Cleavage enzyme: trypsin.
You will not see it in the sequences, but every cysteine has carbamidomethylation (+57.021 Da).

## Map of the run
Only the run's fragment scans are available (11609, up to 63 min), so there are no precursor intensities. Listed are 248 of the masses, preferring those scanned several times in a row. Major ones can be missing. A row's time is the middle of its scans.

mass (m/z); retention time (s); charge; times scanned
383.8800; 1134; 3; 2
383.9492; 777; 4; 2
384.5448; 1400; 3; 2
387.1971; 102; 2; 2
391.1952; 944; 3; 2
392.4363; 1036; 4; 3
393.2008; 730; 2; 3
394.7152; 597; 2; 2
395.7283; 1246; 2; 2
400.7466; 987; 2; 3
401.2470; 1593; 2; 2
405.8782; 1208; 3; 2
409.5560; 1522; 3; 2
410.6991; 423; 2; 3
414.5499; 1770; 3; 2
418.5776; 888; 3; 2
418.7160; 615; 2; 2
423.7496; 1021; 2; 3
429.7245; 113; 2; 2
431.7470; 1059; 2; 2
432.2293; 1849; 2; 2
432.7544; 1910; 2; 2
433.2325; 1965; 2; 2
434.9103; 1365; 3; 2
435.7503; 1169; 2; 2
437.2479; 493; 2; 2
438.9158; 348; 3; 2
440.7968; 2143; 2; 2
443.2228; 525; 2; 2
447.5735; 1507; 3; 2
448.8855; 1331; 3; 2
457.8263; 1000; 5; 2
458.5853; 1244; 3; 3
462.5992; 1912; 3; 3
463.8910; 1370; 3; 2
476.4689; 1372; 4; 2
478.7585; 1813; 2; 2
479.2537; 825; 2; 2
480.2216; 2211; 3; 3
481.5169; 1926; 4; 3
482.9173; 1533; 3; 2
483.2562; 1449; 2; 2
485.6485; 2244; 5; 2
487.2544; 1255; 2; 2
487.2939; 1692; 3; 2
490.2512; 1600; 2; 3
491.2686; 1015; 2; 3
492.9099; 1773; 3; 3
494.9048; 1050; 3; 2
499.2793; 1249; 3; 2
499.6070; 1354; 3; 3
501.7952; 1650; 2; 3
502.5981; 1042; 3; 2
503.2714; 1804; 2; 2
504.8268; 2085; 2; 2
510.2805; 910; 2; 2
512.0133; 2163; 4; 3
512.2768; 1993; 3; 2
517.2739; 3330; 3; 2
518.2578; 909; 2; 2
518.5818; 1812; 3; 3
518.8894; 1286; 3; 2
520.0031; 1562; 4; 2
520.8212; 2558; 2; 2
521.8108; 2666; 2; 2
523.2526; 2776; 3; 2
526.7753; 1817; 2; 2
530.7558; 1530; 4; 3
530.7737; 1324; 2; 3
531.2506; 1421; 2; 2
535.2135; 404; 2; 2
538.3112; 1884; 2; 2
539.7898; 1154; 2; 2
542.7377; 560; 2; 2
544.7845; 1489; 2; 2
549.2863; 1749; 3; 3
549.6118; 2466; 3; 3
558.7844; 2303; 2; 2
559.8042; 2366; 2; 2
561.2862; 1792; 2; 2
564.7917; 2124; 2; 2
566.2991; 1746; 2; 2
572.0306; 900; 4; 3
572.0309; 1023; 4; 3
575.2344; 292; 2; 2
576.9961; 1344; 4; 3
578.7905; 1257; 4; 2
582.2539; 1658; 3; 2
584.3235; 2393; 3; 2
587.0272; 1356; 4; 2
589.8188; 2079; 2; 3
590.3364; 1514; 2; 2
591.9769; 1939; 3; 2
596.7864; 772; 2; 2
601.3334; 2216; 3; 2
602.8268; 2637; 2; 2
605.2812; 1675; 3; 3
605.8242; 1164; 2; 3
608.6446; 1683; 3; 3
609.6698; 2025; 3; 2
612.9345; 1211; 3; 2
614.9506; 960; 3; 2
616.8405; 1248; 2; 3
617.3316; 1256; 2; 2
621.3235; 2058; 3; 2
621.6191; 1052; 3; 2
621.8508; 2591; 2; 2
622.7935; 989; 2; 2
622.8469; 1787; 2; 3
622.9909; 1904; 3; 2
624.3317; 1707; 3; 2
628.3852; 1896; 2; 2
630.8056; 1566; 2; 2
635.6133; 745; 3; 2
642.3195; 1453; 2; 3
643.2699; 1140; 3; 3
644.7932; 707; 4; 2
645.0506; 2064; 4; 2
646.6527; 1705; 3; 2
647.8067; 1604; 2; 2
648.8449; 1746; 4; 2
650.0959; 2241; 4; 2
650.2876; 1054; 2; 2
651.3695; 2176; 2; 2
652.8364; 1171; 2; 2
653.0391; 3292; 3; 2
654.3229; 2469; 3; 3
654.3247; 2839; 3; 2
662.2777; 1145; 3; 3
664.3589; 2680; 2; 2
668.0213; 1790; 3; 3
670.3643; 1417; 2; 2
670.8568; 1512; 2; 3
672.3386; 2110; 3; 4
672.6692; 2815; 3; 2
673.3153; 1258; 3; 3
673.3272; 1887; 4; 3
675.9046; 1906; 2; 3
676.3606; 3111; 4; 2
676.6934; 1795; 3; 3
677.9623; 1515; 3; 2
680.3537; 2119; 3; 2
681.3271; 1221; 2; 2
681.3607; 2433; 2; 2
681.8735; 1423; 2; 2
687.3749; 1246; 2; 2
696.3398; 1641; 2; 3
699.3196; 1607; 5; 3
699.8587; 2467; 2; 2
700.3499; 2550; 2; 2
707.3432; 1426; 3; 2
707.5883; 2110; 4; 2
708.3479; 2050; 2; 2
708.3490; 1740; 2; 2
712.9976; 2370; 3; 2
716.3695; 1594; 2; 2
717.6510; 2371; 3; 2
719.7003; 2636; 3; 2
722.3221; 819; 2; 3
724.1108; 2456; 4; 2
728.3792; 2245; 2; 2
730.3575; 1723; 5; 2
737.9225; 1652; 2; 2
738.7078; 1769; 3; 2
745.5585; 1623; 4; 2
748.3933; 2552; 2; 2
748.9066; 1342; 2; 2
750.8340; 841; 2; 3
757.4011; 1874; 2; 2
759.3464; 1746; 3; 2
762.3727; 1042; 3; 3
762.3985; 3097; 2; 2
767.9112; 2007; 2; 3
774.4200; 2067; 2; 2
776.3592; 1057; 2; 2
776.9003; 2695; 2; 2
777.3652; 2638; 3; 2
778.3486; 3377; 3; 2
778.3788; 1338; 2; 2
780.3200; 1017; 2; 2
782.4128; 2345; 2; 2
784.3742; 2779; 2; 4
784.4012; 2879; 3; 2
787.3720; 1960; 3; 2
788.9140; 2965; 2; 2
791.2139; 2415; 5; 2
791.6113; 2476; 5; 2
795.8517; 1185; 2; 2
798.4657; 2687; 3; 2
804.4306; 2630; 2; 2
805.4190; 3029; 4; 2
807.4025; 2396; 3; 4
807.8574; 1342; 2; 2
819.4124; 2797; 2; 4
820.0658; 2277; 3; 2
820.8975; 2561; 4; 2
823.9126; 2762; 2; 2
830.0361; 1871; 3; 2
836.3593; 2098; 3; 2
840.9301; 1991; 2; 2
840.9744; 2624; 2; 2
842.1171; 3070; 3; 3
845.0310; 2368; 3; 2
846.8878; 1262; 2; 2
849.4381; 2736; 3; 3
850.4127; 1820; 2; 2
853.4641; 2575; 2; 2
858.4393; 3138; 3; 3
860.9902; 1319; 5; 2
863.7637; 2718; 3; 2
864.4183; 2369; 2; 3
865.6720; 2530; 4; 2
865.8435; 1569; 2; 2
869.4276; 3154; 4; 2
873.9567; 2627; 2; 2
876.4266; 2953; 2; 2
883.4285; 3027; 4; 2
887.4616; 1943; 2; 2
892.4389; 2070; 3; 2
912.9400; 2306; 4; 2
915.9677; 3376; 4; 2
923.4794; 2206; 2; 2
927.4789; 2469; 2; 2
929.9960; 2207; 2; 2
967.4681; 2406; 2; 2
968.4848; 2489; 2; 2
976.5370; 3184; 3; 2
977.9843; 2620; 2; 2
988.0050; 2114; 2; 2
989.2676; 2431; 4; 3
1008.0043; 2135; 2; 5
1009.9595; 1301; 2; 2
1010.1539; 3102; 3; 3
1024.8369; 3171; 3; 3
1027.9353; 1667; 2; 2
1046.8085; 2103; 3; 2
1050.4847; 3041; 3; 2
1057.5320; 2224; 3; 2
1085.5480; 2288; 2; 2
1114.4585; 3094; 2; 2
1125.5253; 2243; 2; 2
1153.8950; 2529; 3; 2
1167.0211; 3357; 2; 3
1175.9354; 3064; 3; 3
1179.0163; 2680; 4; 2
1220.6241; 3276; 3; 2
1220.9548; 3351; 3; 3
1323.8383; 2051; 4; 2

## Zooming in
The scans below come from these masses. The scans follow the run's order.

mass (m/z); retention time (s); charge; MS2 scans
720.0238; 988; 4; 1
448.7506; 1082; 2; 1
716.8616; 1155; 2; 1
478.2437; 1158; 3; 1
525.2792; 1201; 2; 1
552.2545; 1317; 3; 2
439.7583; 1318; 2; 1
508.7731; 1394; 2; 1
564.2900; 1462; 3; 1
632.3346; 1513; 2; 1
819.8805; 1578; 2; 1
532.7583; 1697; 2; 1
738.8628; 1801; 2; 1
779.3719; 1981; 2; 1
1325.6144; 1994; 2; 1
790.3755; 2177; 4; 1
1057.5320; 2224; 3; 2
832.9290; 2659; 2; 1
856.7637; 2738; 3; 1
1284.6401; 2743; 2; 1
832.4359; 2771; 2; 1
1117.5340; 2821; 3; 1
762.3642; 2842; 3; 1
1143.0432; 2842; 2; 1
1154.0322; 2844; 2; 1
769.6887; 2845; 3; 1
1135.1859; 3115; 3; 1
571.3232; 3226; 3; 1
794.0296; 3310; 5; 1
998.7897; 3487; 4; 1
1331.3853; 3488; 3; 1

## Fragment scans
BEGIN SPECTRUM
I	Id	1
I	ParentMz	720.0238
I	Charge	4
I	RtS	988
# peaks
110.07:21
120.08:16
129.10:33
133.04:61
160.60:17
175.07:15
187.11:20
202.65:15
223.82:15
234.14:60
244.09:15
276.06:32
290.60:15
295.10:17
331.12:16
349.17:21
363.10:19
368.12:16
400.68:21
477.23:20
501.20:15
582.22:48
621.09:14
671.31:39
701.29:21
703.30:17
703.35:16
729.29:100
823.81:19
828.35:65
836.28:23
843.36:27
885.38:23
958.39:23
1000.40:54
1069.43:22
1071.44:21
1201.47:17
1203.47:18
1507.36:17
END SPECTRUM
Top hit: DVDHDFVGDACDSDQDQDGDGHQDSK
Reliability: firm, 99%
Identified fragments: {"b6": 729.29, "b7": 828.35, "immonium C(cam)": 133.04, "y2": 234.14, "b9": 1000.40, "b5": 582.22, "y6": 671.31, "y1-H2O": 129.10, "internal CD": 276.06, "y8": 843.36, "y9": 958.39, "b8": 885.38, "y10-NH3": 1069.43, "b10": 1071.44, "a6": 701.29, "immonium H": 110.07, "y3": 349.17, "y4": 477.23, "a2": 187.11, "internal CDS": 363.10, "y15^2": 823.81, "y11": 1201.47, "internal DHD": 368.12, "immonium F": 120.08, "internal SDQ": 331.12, "internal DQ": 244.09}

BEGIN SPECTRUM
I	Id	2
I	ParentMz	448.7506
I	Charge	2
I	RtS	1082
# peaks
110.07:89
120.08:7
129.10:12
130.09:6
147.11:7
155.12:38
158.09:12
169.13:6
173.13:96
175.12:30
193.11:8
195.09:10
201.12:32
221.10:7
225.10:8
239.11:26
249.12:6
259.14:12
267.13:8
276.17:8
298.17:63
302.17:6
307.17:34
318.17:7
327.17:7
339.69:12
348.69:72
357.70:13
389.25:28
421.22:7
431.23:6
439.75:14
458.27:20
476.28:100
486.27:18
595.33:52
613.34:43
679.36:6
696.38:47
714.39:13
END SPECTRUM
Top hit: SITRELR with a sodium ion in place of a proton (+21.982 Da); the site is not settled
Reliability: good, 90%
Identified fragments: {"a2": 173.13, "y5^2": 348.69, "y4^2": 298.17, "y4": 595.33, "y5": 696.38, "b2": 201.12, "y1": 175.12, "b4": 458.27, "parent-H2O^2": 439.75, "y1-NH3": 158.09, "y5-H2O^2": 339.69, "y3-H2O": 421.22, "b3": 302.17}

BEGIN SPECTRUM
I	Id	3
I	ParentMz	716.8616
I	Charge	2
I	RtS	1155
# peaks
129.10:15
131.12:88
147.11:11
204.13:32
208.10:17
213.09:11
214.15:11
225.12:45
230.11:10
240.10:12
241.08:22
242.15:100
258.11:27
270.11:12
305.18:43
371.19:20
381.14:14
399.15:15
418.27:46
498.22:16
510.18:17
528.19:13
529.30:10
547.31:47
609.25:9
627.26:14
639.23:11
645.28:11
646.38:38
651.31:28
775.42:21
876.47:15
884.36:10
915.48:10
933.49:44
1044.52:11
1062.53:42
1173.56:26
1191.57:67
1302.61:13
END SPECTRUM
Top hit: IQEEGTEVELTGK
Reliability: firm, 99%
Identified fragments: {"b2": 242.15, "y11": 1191.57, "y5": 547.31, "y4": 418.27, "b2-NH3": 225.12, "y9": 933.49, "y3": 305.18, "y10": 1062.53, "y6": 646.38, "y2": 204.13, "y12-H2O^2": 651.31, "internal QE": 258.11, "y11-H2O": 1173.56, "y7": 775.42, "b3": 371.19, "y8": 876.47, "y1-H2O": 129.10, "y12-NH3": 1302.61, "internal QE-H2O": 240.10, "y10-H2O": 1044.52, "a2": 214.15, "y1": 147.11, "y5-H2O": 529.30, "internal QE-CO": 230.11, "y9-H2O": 915.48}

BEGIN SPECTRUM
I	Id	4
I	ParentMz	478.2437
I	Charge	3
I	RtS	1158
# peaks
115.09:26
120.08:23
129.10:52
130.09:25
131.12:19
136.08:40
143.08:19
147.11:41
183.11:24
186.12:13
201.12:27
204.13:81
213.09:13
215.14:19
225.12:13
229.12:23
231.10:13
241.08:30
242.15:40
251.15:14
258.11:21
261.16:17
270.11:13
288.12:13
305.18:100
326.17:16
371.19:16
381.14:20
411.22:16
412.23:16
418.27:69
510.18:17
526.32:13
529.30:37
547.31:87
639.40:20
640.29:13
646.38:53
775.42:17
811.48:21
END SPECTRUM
The same neutral mass as scan 3, at another charge and at about the same time. The peaks in common include that scan's b3, y1, y2, y3, y4, y5, y6 and y7.
Top hit: IQEEGTEVELTGK
Reliability: firm, 99%
Identified fragments: {"y3": 305.18, "y5": 547.31, "y2": 204.13, "y4": 418.27, "y6": 646.38, "y1-H2O": 129.10, "y1": 147.11, "b2": 242.15, "y5-H2O": 529.30, "y4-NH3^2": 201.12, "y1-NH3": 130.09, "internal EV": 229.12, "internal QE": 258.11, "internal LT": 215.14, "y7": 775.42, "b3": 371.19, "b2-NH3": 225.12, "internal EGT-H2O": 270.11, "b6-H2O": 640.29, "internal TE-H2O": 213.09, "internal TE": 231.10, "y2-H2O": 186.12, "internal EGT": 288.12}

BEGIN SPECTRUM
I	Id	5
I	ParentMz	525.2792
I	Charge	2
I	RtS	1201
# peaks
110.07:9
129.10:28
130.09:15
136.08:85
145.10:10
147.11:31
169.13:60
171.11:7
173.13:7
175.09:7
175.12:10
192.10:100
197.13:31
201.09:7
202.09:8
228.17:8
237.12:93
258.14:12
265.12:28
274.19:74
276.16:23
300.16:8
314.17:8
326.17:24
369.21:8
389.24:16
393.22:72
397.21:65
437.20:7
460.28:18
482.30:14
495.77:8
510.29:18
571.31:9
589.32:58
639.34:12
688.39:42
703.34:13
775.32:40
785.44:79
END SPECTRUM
Top hit: YTPVEAIEK
Reliability: firm, 99%
Identified fragments: {"a2": 237.12, "immonium Y": 136.08, "y7": 785.44, "y7^2": 393.22, "internal PVEA": 397.21, "internal PV-CO": 169.13, "y5": 589.32, "y6": 688.39, "y1": 147.11, "internal PV": 197.13, "b2": 265.12, "y1-H2O": 129.10, "internal PVE": 326.17, "y2": 276.16, "y4": 460.28, "internal PVEAI": 510.29, "y3": 389.24, "y1-NH3": 130.09, "internal PVEAIE": 639.34, "y2-H2O": 258.14, "y5-H2O": 571.31, "internal EAI": 314.17, "internal VEA": 300.16, "internal EA": 201.09}

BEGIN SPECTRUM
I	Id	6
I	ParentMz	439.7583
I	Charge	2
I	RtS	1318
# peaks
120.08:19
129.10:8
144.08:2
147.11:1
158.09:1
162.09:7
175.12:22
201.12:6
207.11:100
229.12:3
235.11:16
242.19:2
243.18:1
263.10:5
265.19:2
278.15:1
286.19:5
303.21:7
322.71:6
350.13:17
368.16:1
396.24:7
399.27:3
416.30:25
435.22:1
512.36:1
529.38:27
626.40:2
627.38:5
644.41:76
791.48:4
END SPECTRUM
Top hit: SFDIIKR
Reliability: firm, 99%
Identified fragments: {"a2": 207.11, "y5": 644.41, "y4": 529.38, "y3": 416.30, "y1": 175.12, "immonium F": 120.08, "b3": 350.13, "b2": 235.11, "y2": 303.21, "y6^2": 396.24, "internal DI-CO": 201.12, "y5^2": 322.71, "y5-NH3": 627.38, "y2-NH3": 286.19, "internal FD": 263.10, "y6": 791.48, "internal DI": 229.12, "y3-NH3": 399.27, "y5-H2O": 626.40, "y4^2": 265.19, "internal IK": 242.19, "y1-NH3": 158.09, "y4-NH3": 512.36}

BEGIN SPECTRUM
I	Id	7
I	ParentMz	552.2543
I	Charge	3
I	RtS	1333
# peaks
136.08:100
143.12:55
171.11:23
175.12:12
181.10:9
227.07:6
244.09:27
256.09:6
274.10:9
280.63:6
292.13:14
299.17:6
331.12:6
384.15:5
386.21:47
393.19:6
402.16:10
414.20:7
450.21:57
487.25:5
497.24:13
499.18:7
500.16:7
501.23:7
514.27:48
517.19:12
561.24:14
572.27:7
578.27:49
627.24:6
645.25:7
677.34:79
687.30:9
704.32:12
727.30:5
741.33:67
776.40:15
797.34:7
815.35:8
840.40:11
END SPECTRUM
Top hit: GLQDSADQVYQGAM[+15.9949]R
Reliability: firm, 99%
Identified fragments: {"immonium Y": 136.08, "y6-CH4SO": 677.34, "y6": 741.33, "y4": 450.21, "a2": 143.12, "y5": 578.27, "y5-CH4SO": 514.27, "y4-CH4SO": 386.21, "internal QD": 244.09, "b2": 171.11, "y7-CH4SO": 776.40, "y5-NH3": 561.24, "internal YQ": 292.13, "y1": 175.12, "y7": 840.40, "internal QDSA": 402.16, "b7": 687.30, "internal DSA": 274.10, "b8": 815.35, "b8-H2O": 797.34, "b5": 501.23, "b4": 414.20, "b6": 572.27, "b3": 299.17, "internal QDS": 331.12, "y3": 393.19, "internal DSA-H2O": 256.09}

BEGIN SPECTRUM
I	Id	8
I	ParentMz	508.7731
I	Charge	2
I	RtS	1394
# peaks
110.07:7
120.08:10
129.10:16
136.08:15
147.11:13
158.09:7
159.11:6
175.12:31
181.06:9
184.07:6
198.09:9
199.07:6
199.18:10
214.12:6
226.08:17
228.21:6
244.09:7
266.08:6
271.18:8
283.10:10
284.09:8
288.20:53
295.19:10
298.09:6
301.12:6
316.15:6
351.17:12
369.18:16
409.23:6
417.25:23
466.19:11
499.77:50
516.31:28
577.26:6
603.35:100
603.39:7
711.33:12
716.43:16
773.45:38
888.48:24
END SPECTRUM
Top hit: QN[+0.9840]GLSVELR
Reliability: firm, 99%
Identified fragments: {"y5": 603.35, "y2": 288.20, "parent-H2O^2": 499.77, "y7": 773.45, "y1": 175.12, "y4": 516.31, "y8": 888.48, "y3": 417.25, "b2-H2O": 226.08, "y6": 716.43, "b7-H2O": 711.33, "b3-H2O": 283.10, "y2-NH3": 271.18, "b3-NH3": 284.09, "b2": 244.09, "y1-NH3": 158.09, "internal SVE": 316.15, "b3": 301.12}

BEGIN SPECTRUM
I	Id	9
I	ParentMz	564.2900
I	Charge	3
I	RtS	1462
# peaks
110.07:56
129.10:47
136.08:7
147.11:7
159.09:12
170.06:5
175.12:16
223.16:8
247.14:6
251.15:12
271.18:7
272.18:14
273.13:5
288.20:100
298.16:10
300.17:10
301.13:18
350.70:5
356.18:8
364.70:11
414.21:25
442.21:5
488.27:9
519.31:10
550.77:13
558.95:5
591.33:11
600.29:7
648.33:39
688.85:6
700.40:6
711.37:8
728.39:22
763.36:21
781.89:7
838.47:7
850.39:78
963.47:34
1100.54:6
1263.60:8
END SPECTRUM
Top hit: KWIYHLSDGSTDLR
Reliability: firm, 99%
Identified fragments: {"y2": 288.20, "y8": 850.39, "immonium H": 110.07, "y6": 648.33, "y9": 963.47, "internal IYH": 414.21, "b5": 728.39, "y7": 763.36, "internal YH": 301.13, "y1": 175.12, "internal WI-CO": 272.18, "internal HL": 251.15, "immonium W": 159.09, "b4": 591.33, "b5^2": 364.70, "b2-NH3": 298.16, "internal WI": 300.17, "y11": 1263.60, "internal HL-CO": 223.16, "b5-NH3": 711.37, "b5-NH3^2": 356.18, "y2-NH3": 271.18, "y13^2": 781.89, "internal WIYH": 600.29, "immonium Y": 136.08, "y12^2": 688.85, "a5": 700.40, "internal YH-CO": 273.13}

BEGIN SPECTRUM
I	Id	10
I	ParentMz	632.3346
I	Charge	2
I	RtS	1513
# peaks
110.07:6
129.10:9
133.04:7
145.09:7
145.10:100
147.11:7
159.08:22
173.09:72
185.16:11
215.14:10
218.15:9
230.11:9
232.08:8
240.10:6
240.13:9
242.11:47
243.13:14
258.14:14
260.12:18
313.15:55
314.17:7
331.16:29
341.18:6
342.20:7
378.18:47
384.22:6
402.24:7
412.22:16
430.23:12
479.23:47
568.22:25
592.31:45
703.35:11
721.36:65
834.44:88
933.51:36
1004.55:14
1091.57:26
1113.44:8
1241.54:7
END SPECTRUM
Top hit: TASAVIELTCAK
Reliability: firm, 99%
Identified fragments: {"a2": 145.10, "y7": 834.44, "b2": 173.09, "y6": 721.36, "b4-H2O": 313.15, "y3": 378.18, "y4": 479.23, "b3-H2O": 242.11, "y5": 592.31, "y8": 933.51, "b4": 331.16, "y10": 1091.57, "internal AS": 159.08, "b3": 260.12, "b5-H2O": 412.22, "internal IE": 243.13, "internal SAV": 258.14, "y9": 1004.55, "b5": 430.23, "y6-H2O": 703.35, "internal LT": 215.14, "internal ASA": 230.11, "y1-H2O": 129.10, "internal SAV-H2O": 240.13, "y2": 218.15, "internal CA": 232.08, "immonium C(cam)": 133.04, "a5": 402.24, "internal VIE": 342.20, "y1": 147.11}

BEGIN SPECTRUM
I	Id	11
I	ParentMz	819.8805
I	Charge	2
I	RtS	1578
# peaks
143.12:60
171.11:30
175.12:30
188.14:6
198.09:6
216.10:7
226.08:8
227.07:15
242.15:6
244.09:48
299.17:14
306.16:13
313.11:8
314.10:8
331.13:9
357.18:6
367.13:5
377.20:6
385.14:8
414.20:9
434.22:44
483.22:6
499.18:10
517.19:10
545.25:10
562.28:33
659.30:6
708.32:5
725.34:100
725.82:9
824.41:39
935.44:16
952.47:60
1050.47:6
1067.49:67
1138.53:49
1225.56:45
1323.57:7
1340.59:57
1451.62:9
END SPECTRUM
Relative to scan 7, the neutral mass is about 15.99 Da lighter. Shared peaks include scan 7's b2, b3, b4 and y1. Shifted by that mass: scan 7's y3 to 377.20, y4 to 434.22, y5 to 562.28, y6 to 725.34, y7 to 824.41.
Top hit: GLQDSADQVYQGAMR
Reliability: firm, 99%
Identified fragments: {"y6": 725.34, "y9": 1067.49, "y8": 952.47, "a2": 143.12, "y12": 1340.59, "y10": 1138.53, "internal QD": 244.09, "y11": 1225.56, "y4": 434.22, "y7": 824.41, "y5": 562.28, "b2": 171.11, "y1": 175.12, "y8-NH3": 935.44, "b3": 299.17, "y2": 306.16, "y5-NH3": 545.25, "internal QDS": 331.13, "b4": 414.20, "y13-NH3": 1451.62, "y13-H2O^2": 725.82, "internal QDS-H2O": 313.11, "y12-NH3": 1323.57, "internal QD-CO": 216.10, "y3": 377.20, "internal LQ": 242.15, "internal LQD": 357.18, "b5-H2O": 483.22, "y9-NH3": 1050.47, "y6-NH3": 708.32}

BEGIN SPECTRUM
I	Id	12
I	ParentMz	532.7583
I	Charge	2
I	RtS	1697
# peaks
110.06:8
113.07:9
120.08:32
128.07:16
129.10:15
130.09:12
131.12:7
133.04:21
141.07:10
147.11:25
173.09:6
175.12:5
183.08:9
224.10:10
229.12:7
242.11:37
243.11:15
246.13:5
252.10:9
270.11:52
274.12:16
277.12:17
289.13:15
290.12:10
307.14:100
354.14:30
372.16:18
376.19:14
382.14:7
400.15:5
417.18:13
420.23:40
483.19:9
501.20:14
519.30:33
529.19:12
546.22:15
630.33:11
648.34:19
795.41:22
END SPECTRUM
Top hit: [+26.0157]-ENFEVLCK
Reliability: good, 90%
Identified fragments: {"y2": 307.14, "b2": 270.11, "y3": 420.23, "a2": 242.11, "y4": 519.30, "immonium F": 120.08, "y1": 147.11, "y6": 795.41, "immonium C(cam)": 133.04, "y5": 648.34, "internal FE": 277.12, "a1": 128.07, "internal LC": 274.12, "b4": 546.22, "y2-H2O": 289.13, "y1-H2O": 129.10, "internal FEV": 376.19, "b3": 417.18, "y1-NH3": 130.09, "b4-NH3": 529.19, "y5-H2O": 630.33, "y2-NH3": 290.12, "b2-H2O": 252.10, "internal EV": 229.12, "internal LC-CO": 246.13, "b3-NH3": 400.15}

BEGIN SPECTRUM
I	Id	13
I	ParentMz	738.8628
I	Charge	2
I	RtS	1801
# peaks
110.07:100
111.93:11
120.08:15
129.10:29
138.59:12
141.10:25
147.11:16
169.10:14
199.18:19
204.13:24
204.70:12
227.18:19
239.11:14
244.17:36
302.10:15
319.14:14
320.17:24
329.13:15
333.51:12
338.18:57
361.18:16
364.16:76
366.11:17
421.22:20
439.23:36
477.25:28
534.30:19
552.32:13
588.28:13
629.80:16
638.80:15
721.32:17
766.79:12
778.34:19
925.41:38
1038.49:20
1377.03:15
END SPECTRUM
Top hit: not identified

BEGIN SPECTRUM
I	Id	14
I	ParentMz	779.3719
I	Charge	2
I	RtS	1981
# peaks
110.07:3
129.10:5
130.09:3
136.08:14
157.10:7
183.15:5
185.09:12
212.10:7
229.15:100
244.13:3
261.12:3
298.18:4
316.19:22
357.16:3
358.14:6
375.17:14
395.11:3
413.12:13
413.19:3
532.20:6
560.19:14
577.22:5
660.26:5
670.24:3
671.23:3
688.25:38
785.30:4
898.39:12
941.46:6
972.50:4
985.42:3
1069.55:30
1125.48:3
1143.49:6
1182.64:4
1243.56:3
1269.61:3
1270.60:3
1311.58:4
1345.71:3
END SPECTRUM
Top hit: CDHFQPISTGVSPL
Reliability: firm, 99%
Identified fragments: {"y2": 229.15, "b5": 688.25, "y3": 316.19, "b4": 560.19, "b3": 413.12, "internal SP": 185.09, "b7": 898.39, "internal GV": 157.10, "a4": 532.20, "b10": 1143.49, "internal GV-CO": 129.10, "a5": 660.26, "b12-H2O": 1311.58, "y3-H2O": 298.18, "b6": 785.30, "internal HFQ": 413.19, "immonium H": 110.07, "b5-NH3": 671.23, "b3-H2O": 395.11, "b10-H2O": 1125.48, "b8": 985.42, "internal GVS": 244.13, "b5-H2O": 670.24}

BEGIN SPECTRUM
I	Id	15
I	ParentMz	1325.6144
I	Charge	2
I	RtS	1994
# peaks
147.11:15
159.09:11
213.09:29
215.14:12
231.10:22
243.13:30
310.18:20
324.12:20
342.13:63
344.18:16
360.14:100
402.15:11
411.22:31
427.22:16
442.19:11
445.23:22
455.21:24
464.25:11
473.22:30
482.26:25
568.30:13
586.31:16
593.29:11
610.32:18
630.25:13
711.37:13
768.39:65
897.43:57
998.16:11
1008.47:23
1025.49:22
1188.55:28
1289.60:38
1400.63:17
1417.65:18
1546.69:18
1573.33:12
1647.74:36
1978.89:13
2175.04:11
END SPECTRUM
Top hit: ETEILSGSWTEQTYQEGTQATYK
Reliability: firm, 99%
Identified fragments: {"b3": 360.14, "y7": 768.39, "b3-H2O": 342.13, "y8": 897.43, "y11": 1289.60, "y14": 1647.74, "y3": 411.22, "internal EI": 243.13, "b4": 473.22, "b2-H2O": 213.09, "y10": 1188.55, "y4": 482.26, "b4-H2O": 455.21, "y9-NH3": 1008.47, "y9": 1025.49, "a4": 445.23, "b2": 231.10, "y2": 310.18, "y5": 610.32, "y12": 1417.65, "y13": 1546.69, "y12-NH3": 1400.63, "b5": 586.31, "internal TEI": 344.18, "y1": 147.11, "y6": 711.37, "b5-H2O": 568.30, "internal EI-CO": 215.14, "immonium W": 159.09, "y5-NH3": 593.29, "y4-H2O": 464.25}

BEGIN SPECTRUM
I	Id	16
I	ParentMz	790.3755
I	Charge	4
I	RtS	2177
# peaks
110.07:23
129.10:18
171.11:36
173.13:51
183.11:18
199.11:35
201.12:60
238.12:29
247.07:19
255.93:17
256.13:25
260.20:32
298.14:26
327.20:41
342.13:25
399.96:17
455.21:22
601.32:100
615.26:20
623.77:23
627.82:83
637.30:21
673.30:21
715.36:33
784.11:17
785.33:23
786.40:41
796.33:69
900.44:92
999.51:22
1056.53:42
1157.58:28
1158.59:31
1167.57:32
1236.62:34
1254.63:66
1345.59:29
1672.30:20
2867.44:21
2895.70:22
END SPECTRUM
Top hit: LSSEESSSGSSHAVMDISLPTGVNANPEDLK
Reliability: good, 90%
Identified fragments: {"y5": 601.32, "y8": 900.44, "y12^2": 627.82, "b16^2": 796.33, "y12": 1254.63, "b2": 201.12, "a2": 173.13, "y10": 1056.53, "y7": 786.40, "internal AV": 171.11, "internal PT": 199.11, "y12-H2O": 1236.62, "y6": 715.36, "y2": 260.20, "y23-H2O^2": 1167.57, "y11 isotope": 1158.59, "b14": 1345.59, "internal PTG-H2O": 238.12, "y11": 1157.58, "internal PTG": 256.13, "internal PED": 342.13, "b13^2": 623.77, "immonium H": 110.07, "internal PEDL": 455.21, "y9": 999.51, "b14^2": 673.30, "b6-H2O": 615.26, "internal MD": 247.07, "y1-H2O": 129.10, "b2-H2O": 183.11}

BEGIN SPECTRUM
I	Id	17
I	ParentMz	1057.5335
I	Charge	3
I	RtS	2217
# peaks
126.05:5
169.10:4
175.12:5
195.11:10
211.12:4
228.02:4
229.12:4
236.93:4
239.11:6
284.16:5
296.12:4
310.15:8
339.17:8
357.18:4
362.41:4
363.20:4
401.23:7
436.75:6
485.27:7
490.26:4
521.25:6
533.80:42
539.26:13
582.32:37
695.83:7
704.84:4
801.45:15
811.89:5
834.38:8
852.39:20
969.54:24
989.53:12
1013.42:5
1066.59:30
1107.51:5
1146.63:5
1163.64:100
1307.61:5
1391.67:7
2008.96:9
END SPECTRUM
Top hit: THAAGTPSEPSATVTIEELDPPPAPTLTVDR
Reliability: firm, 99%
Identified fragments: {"y11": 1163.64, "y10^2": 533.80, "y11^2": 582.32, "y10": 1066.59, "y9": 969.54, "b9": 852.39, "y7": 801.45, "b6": 539.26, "y3^2": 195.11, "b3": 310.15, "b9-H2O": 834.38, "y7^2": 401.23, "y9^2": 485.27, "b15-H2O^2": 695.83, "y8^2": 436.75, "b2": 239.11, "b6-H2O": 521.25, "b14": 1307.61, "b12": 1107.51, "y1": 175.12, "b15^2": 704.84, "internal LD": 229.12, "internal PSAT": 357.18, "y4": 490.26, "internal PPPA": 363.20, "a2": 211.12, "internal PA": 169.10}

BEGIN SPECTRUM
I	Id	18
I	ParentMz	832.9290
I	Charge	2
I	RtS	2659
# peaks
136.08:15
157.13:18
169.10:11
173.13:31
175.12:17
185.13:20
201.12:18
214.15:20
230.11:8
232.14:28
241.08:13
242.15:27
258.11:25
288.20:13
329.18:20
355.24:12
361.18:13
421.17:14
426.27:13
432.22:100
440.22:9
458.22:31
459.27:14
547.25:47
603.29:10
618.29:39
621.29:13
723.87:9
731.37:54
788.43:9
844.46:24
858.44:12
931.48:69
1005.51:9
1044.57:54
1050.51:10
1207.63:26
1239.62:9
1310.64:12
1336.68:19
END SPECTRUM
Top hit: SLQEYLSILAN[+0.9840]AEGR
Reliability: firm, 99%
Identified fragments: {"y4": 432.22, "y9": 931.48, "y7": 731.37, "y10": 1044.57, "y5": 547.25, "y6": 618.29, "b4": 458.22, "a2": 173.13, "y2": 232.14, "internal LQ": 242.15, "y11": 1207.63, "internal QE": 258.11, "y8": 844.46, "internal LQ-CO": 214.15, "internal LA": 185.13, "b3": 329.18, "y12": 1336.68, "b2": 201.12, "internal LA-CO": 157.13, "y1": 175.12, "immonium Y": 136.08, "internal QEY": 421.17, "b5": 621.29, "y3": 361.18, "y13-H2O^2": 723.87, "b4-H2O": 440.22, "internal QE-CO": 230.11}

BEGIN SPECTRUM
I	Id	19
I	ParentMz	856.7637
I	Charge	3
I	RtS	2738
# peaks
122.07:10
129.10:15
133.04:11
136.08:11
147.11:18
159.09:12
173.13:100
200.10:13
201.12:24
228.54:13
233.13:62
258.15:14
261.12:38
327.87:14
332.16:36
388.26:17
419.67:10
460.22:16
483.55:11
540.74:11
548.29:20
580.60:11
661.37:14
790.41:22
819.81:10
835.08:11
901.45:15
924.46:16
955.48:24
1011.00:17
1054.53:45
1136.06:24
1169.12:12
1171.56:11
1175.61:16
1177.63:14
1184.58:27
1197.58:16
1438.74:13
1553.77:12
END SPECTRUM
Top hit: SLPYAQNIQDQLSGLQELCLQK, carrying a sodium ion in place of a proton (+21.982 Da) at an undetermined site
Reliability: tentative, 40%
Identified fragments: {"a2": 173.13, "internal PY-CO": 233.13, "y18^2": 1054.53, "internal PY": 261.12, "internal PYA": 332.16, "y20^2": 1184.58, "b2": 201.12, "y19^2": 1136.06, "y6": 790.41, "y4": 548.29, "y1": 147.11, "y3": 388.26, "internal PYAQ": 460.22, "y10": 1175.61, "y1-H2O": 129.10, "y7-NH3": 901.45, "y2-NH3": 258.15, "y5": 661.37, "internal AQ": 200.10, "y13": 1553.77, "immonium C(cam)": 133.04, "immonium Y": 136.08}

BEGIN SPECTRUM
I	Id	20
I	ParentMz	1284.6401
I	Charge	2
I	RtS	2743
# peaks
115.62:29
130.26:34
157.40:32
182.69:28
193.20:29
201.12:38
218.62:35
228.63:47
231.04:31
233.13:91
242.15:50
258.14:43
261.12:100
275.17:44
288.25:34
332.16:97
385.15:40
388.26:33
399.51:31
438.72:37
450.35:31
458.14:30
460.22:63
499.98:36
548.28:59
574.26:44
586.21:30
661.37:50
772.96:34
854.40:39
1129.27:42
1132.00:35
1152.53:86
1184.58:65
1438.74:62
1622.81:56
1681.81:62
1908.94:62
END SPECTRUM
Top hit: SLPYAQNIQDQLSGLQELCLQK with a sodium ion in place of a proton (+21.982 Da) (unlocalised)
Reliability: tentative, 40%
Identified fragments: {"internal PYA": 332.16, "y20^2": 1184.58, "internal PYAQ": 460.22, "y14": 1681.81, "y16": 1908.94, "y12": 1438.74, "y4": 548.28, "y5": 661.37, "y2": 275.17, "internal PYAQN": 574.26, "y2-NH3": 258.14, "b2": 201.12, "y3": 388.26}

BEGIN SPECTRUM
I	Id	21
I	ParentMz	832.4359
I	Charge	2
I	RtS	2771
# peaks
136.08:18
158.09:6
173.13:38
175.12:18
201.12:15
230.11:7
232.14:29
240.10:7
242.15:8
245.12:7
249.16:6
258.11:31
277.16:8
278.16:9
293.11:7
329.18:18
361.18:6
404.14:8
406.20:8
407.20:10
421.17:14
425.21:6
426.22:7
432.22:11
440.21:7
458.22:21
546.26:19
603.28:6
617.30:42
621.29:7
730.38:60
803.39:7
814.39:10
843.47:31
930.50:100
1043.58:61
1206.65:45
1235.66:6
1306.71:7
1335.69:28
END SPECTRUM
Relative to scan 18, the neutral mass is about 0.99 Da lighter. Shared peaks include that scan's b2, b3, b4, b5, y1, y2, y3 and y4. Moved by the same mass: that scan's y5 to 546.26, y6 to 617.30, y7 to 730.38, y8 to 843.47, y9 to 930.50.
Top hit: SLQEYLSILANAEGR
Reliability: firm, 99%
Identified fragments: {"y9": 930.50, "y10": 1043.58, "y7": 730.38, "y11": 1206.65, "y6": 617.30, "a2": 173.13, "internal QE": 258.11, "y8": 843.47, "y2": 232.14, "y12": 1335.69, "b4": 458.22, "y5": 546.26, "b3": 329.18, "y1": 175.12, "immonium Y": 136.08, "b2": 201.12, "internal QEY": 421.17, "y4": 432.22, "internal YL": 277.16, "internal EYL": 406.20, "internal LQ": 242.15, "b5": 621.29, "b4-H2O": 440.21, "internal QE-CO": 230.11, "b7-H2O": 803.39, "internal QE-H2O": 240.10, "internal EY": 293.11, "b5-H2O": 603.28, "y1-NH3": 158.09, "internal YL-CO": 249.16, "y3": 361.18}

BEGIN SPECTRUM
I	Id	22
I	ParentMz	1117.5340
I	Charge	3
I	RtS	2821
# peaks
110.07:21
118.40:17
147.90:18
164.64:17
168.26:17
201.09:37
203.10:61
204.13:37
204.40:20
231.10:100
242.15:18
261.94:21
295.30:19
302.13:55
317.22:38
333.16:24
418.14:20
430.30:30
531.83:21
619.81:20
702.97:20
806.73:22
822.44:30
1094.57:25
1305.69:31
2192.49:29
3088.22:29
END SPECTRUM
Top hit: TEAEGCDCLQGFQLVHSLGGGTGSGMGTLLLGK
Reliability: tentative, 60%
Identified fragments: {"b2": 231.10, "a2": 203.10, "b3": 302.13, "y3": 317.22, "internal EA": 201.09, "y2": 204.13, "y15": 1305.69, "y4": 430.30, "internal QGF": 333.16, "immonium H": 110.07, "internal AEGC": 418.14, "internal LQ": 242.15}

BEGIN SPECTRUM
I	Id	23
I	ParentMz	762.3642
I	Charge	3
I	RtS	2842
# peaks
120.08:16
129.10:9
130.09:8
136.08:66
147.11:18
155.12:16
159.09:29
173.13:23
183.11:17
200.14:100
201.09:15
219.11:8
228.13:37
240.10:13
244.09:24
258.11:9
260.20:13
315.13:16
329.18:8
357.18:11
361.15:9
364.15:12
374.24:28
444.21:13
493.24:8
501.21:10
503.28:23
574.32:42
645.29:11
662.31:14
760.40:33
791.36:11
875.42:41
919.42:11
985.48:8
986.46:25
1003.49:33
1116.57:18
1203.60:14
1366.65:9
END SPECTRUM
Top hit: NLTDFAEQYSIQDWAENLK
Reliability: firm, 99%
Identified fragments: {"a2": 200.14, "immonium Y": 136.08, "y5": 574.32, "y7": 875.42, "b2": 228.13, "y8": 1003.49, "y6": 760.40, "immonium W": 159.09, "y3": 374.24, "y8-NH3": 986.46, "internal QD": 244.09, "y4": 503.28, "y9": 1116.57, "y1": 147.11, "immonium F": 120.08, "internal AEN": 315.13, "internal AE": 201.09, "y10": 1203.60, "b6": 662.31, "b4": 444.21, "internal EQ-H2O": 240.10, "y2": 260.20, "internal TDF": 364.15, "b6-NH3": 645.29, "b8": 919.42, "internal IQD": 357.18, "b7": 791.36, "internal QDWA": 501.21, "y1-H2O": 129.10, "y11": 1366.65, "internal EQ": 258.11, "y8-H2O": 985.48, "y8-H2O^2": 493.24, "y1-NH3": 130.09, "b3": 329.18, "internal FA": 219.11}

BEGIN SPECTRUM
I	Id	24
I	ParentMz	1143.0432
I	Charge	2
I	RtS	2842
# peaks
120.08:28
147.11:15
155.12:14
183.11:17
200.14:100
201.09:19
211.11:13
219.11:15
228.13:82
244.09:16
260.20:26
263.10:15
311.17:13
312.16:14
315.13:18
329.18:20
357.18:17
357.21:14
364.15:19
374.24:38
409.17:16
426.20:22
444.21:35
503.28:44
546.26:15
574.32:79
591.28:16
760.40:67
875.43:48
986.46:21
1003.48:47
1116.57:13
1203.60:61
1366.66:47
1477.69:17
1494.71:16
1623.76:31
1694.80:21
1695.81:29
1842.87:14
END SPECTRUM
The same neutral mass as scan 23, at another charge and at about the same time. The peaks in common include that scan's y4, y5, y6, y7, y8, y9, y10 and y11.
Top hit: NLTDFAEQYSIQDWAENLK
Reliability: firm, 99%
Identified fragments: {"a2": 200.14, "b2": 228.13, "y5": 574.32, "y6": 760.40, "y10": 1203.60, "y7": 875.43, "y11": 1366.66, "y8": 1003.48, "y4": 503.28, "y3": 374.24, "b4": 444.21, "y13": 1623.76, "y14 isotope": 1695.81, "immonium F": 120.08, "y2": 260.20, "b4-H2O": 426.20, "y8-NH3": 986.46, "y14": 1694.80, "b3": 329.18, "internal AE": 201.09, "internal TDF": 364.15, "internal AEN": 315.13, "y12-NH3": 1477.69, "internal IQD": 357.18, "internal QD": 244.09, "y12": 1494.71, "b5": 591.28, "internal DF": 263.10, "y1": 147.11, "internal FA": 219.11, "b3-NH3": 312.16, "y3-NH3": 357.21, "b3-H2O": 311.17, "y9": 1116.57, "b2-NH3": 211.11}

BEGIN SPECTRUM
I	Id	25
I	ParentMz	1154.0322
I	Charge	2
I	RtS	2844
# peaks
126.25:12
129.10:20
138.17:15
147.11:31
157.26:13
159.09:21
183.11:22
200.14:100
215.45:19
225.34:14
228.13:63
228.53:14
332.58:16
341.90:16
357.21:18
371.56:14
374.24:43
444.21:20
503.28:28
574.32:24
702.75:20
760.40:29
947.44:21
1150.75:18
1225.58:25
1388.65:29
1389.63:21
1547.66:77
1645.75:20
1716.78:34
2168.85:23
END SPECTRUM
Compared with scan 24, this peptide measures about 21.98 Da heavier. Shared peaks include that scan's b2, b4, y1, y3, y4, y5 and y6. Shifted by that mass: that scan's y10 to 1225.58, y11 to 1388.65, y13 to 1645.75, y14 to 1716.78.
Top hit: NLTDFAEQYSIQDWAENLK with a sodium ion in place of a proton (+21.982 Da); the site is not settled
Reliability: good, 90%
Identified fragments: {"a2": 200.14, "b13": 1547.66, "b2": 228.13, "y3": 374.24, "y14": 1716.78, "y1": 147.11, "y11": 1388.65, "y6": 760.40, "y4": 503.28, "y10": 1225.58, "y5": 574.32, "immonium W": 159.09, "y1-H2O": 129.10, "y13": 1645.75, "b4": 444.21, "y3-NH3": 357.21}

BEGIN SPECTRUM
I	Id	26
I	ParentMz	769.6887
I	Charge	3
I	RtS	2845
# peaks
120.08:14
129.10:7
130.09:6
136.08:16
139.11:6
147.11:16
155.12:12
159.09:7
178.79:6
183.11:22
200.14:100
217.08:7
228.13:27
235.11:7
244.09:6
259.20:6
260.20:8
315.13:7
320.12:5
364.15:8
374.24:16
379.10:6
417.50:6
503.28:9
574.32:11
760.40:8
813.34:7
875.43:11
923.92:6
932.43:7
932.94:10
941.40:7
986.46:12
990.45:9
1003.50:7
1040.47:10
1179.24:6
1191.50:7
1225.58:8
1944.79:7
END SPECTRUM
The same neutral mass as scan 25, at another charge and at about the same time. A modification may sit on another residue here, which would move the fragments between the two sites. The peaks in common include scan 25's b2, y1, y3, y4, y5 and y6.
Top hit: NLTDFAEQYSIQDWAENLK, carrying a sodium ion in place of a proton (+21.982 Da) at an undetermined site
Reliability: good, 90%
Identified fragments: {"a2": 200.14, "b2": 228.13, "immonium Y": 136.08, "y1": 147.11, "y3": 374.24, "immonium F": 120.08, "y8-NH3": 986.46, "y7": 875.43, "y5": 574.32, "y15^2 isotope": 932.94, "y17^2": 1040.47, "y4": 503.28, "internal TDF": 364.15, "y6": 760.40, "y2": 260.20, "b10": 1191.50, "y8": 1003.50, "b8": 941.40, "b7": 813.34, "y15^2": 932.43, "y1-H2O": 129.10, "internal AEN": 315.13, "immonium W": 159.09, "internal TD": 217.08, "y15-NH3^2": 923.92, "internal QD": 244.09, "y1-NH3": 130.09}

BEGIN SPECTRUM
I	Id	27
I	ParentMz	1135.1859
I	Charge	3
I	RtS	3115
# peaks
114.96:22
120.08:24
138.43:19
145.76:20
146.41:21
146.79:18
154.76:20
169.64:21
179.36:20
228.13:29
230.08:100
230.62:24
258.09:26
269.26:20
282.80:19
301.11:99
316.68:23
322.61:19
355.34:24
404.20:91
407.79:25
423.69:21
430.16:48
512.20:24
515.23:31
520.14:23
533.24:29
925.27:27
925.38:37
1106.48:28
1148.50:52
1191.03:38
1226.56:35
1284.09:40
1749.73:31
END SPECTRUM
Top hit: DNAEVFYLAGLTFLTNANADDTRENDEPCK
Reliability: good, 90%
Identified fragments: {"b2": 230.08, "b3": 301.11, "y3": 404.20, "y9": 1148.50, "b4": 430.16, "y21^2": 1191.03, "y16^2": 925.38, "y22^2": 1226.56, "y4-H2O": 515.23, "y4": 533.24, "internal PC": 258.09, "b5-NH3": 512.20, "immonium F": 120.08}

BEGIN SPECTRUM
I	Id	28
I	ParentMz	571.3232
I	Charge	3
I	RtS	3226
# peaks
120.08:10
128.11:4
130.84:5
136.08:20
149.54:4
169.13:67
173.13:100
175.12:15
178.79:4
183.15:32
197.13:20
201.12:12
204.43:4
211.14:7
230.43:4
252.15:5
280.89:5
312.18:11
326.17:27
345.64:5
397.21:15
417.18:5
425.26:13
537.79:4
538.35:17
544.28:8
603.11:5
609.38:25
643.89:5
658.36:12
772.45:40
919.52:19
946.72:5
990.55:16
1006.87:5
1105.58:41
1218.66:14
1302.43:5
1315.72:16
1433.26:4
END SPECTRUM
Top hit: SIPVPLDAFYALIHR
Reliability: firm, 99%
Identified fragments: {"a2": 173.13, "internal PV-CO": 169.13, "y9": 1105.58, "y6": 772.45, "internal IP-CO": 183.15, "internal PLD": 326.17, "y5": 609.38, "immonium Y": 136.08, "internal PV": 197.13, "y7": 919.52, "y4": 538.35, "y11": 1315.72, "y8": 990.55, "internal PLDA": 397.21, "y1": 175.12, "y10": 1218.66, "y3": 425.26, "b2": 201.12, "y11^2": 658.36, "y2": 312.18, "immonium F": 120.08, "internal PLDAF": 544.28, "internal IP": 211.14}

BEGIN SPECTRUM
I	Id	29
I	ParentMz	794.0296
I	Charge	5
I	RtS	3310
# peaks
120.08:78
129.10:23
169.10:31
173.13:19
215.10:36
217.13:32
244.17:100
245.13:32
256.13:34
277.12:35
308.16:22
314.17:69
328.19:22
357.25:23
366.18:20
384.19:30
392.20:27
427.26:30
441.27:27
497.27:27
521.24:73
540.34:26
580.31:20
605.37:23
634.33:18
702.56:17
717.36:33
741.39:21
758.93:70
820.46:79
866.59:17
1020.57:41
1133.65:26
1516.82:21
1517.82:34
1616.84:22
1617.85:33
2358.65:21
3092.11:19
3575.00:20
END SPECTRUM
Top hit: VDVLIQYSKPEASSVPFFEITVPASQLTVSQFTLPK
Reliability: good, 90%
Identified fragments: {"y2": 244.17, "y7": 820.46, "immonium F": 120.08, "internal PFFE": 521.24, "y14^2": 758.93, "b3": 314.17, "y9": 1020.57, "b2": 215.10, "internal FE": 277.12, "internal PAS": 256.13, "b15 isotope": 1617.85, "internal PF": 245.13, "internal PF-CO": 217.13, "internal PA": 169.10, "internal PASQ": 384.19, "b4": 427.26, "internal PASQL": 497.27, "y4-NH3": 441.27, "internal PFF": 392.20, "b5": 540.34, "y10": 1133.65, "y5": 605.37, "y1-H2O": 129.10, "y3": 357.25, "internal DVL": 328.19, "b15": 1616.84, "internal PFFEI": 634.33}

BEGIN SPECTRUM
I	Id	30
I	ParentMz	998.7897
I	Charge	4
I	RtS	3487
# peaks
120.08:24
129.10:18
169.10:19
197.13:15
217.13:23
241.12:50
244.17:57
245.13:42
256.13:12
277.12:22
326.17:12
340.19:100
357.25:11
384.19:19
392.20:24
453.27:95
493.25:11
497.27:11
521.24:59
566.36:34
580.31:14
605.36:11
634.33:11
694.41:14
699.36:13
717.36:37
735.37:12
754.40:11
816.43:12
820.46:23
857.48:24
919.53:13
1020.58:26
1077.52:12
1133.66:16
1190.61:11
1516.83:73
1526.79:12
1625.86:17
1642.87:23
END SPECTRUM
Top hit: [+26.0157]-VDVLIQYSKPEASSVPFFEITVPASQLTVSQFTLPK
Reliability: tentative, 40%
Identified fragments: {"b3": 340.19, "b4": 453.27, "y14": 1516.83, "internal PFFE": 521.24, "y2": 244.17, "b2": 241.12, "internal PF": 245.13, "b5": 566.36, "y9": 1020.58, "internal PFF": 392.20, "immonium F": 120.08, "b7": 857.48, "y7": 820.46, "internal PF-CO": 217.13, "b15": 1642.87, "internal FE": 277.12, "internal PASQ": 384.19, "internal PA": 169.10, "y1-H2O": 129.10, "y10": 1133.66, "internal VP": 197.13, "b6": 694.41, "y8": 919.53, "internal PAS": 256.13, "internal PFFEIT": 735.37, "internal PASQL": 497.27, "y5": 605.36, "y3": 357.25, "internal PFFEI": 634.33}

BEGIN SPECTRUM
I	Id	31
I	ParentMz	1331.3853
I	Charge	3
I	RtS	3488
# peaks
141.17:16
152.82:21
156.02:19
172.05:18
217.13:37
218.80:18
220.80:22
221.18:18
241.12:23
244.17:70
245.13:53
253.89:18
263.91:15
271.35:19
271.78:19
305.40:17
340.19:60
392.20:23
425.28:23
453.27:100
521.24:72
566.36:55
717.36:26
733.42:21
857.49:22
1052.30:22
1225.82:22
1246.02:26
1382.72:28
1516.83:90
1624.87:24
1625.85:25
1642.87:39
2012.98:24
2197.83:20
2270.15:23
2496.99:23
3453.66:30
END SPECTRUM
Top hit: [+26.0157]-VDVLIQYSKPEASSVPFFEITVPASQLTVSQFTLPK
Reliability: tentative, 40%
Identified fragments: {"b4": 453.27, "y14": 1516.83, "internal PFFE": 521.24, "y2": 244.17, "b3": 340.19, "b5": 566.36, "internal PF": 245.13, "b15": 1642.87, "internal PF-CO": 217.13, "b15-NH3": 1625.85, "b15-H2O": 1624.87, "b2": 241.12, "internal PFF": 392.20, "a4": 425.28, "y6": 733.42}

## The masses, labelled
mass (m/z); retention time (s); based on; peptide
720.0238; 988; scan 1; DVDHDFVGDACDSDQDQDGDGHQDSK
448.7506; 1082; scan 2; SITRELR with a sodium ion in place of a proton (+21.982 Da); the site is not settled
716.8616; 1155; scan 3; IQEEGTEVELTGK
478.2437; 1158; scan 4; IQEEGTEVELTGK
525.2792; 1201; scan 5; YTPVEAIEK
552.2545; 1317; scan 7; GLQDSADQVYQGAM[+15.9949]R
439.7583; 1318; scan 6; SFDIIKR
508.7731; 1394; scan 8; QN[+0.9840]GLSVELR
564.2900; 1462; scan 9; KWIYHLSDGSTDLR
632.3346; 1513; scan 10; TASAVIELTCAK
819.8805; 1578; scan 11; GLQDSADQVYQGAMR
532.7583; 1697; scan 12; [+26.0157]-ENFEVLCK
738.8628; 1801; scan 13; not assigned
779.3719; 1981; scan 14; CDHFQPISTGVSPL
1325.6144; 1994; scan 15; ETEILSGSWTEQTYQEGTQATYK
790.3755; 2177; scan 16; LSSEESSSGSSHAVMDISLPTGVNANPEDLK
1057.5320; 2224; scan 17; THAAGTPSEPSATVTIEELDPPPAPTLTVDR
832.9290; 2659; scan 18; SLQEYLSILAN[+0.9840]AEGR
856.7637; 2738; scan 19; SLPYAQNIQDQLSGLQELCLQK, carrying a sodium ion in place of a proton (+21.982 Da) at an undetermined site (only a guess)
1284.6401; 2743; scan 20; SLPYAQNIQDQLSGLQELCLQK and a sodium ion in place of a proton (+21.982 Da), position not fixed by the fragments (only a guess)
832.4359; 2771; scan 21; SLQEYLSILANAEGR
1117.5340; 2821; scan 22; TEAEGCDCLQGFQLVHSLGGGTGSGMGTLLLGK (uncertain)
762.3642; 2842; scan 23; NLTDFAEQYSIQDWAENLK
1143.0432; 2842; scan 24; NLTDFAEQYSIQDWAENLK
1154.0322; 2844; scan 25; NLTDFAEQYSIQDWAENLK plus a sodium ion in place of a proton (+21.982 Da), site not determined
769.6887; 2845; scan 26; NLTDFAEQYSIQDWAENLK with a sodium ion in place of a proton (+21.982 Da) (unlocalised)
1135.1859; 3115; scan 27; DNAEVFYLAGLTFLTNANADDTRENDEPCK
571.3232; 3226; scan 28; SIPVPLDAFYALIHR
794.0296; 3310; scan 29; VDVLIQYSKPEASSVPFFEITVPASQLTVSQFTLPK
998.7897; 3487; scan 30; [+26.0157]-VDVLIQYSKPEASSVPFFEITVPASQLTVSQFTLPK (only a guess)
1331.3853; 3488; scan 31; [+26.0157]-VDVLIQYSKPEASSVPFFEITVPASQLTVSQFTLPK (only a guess)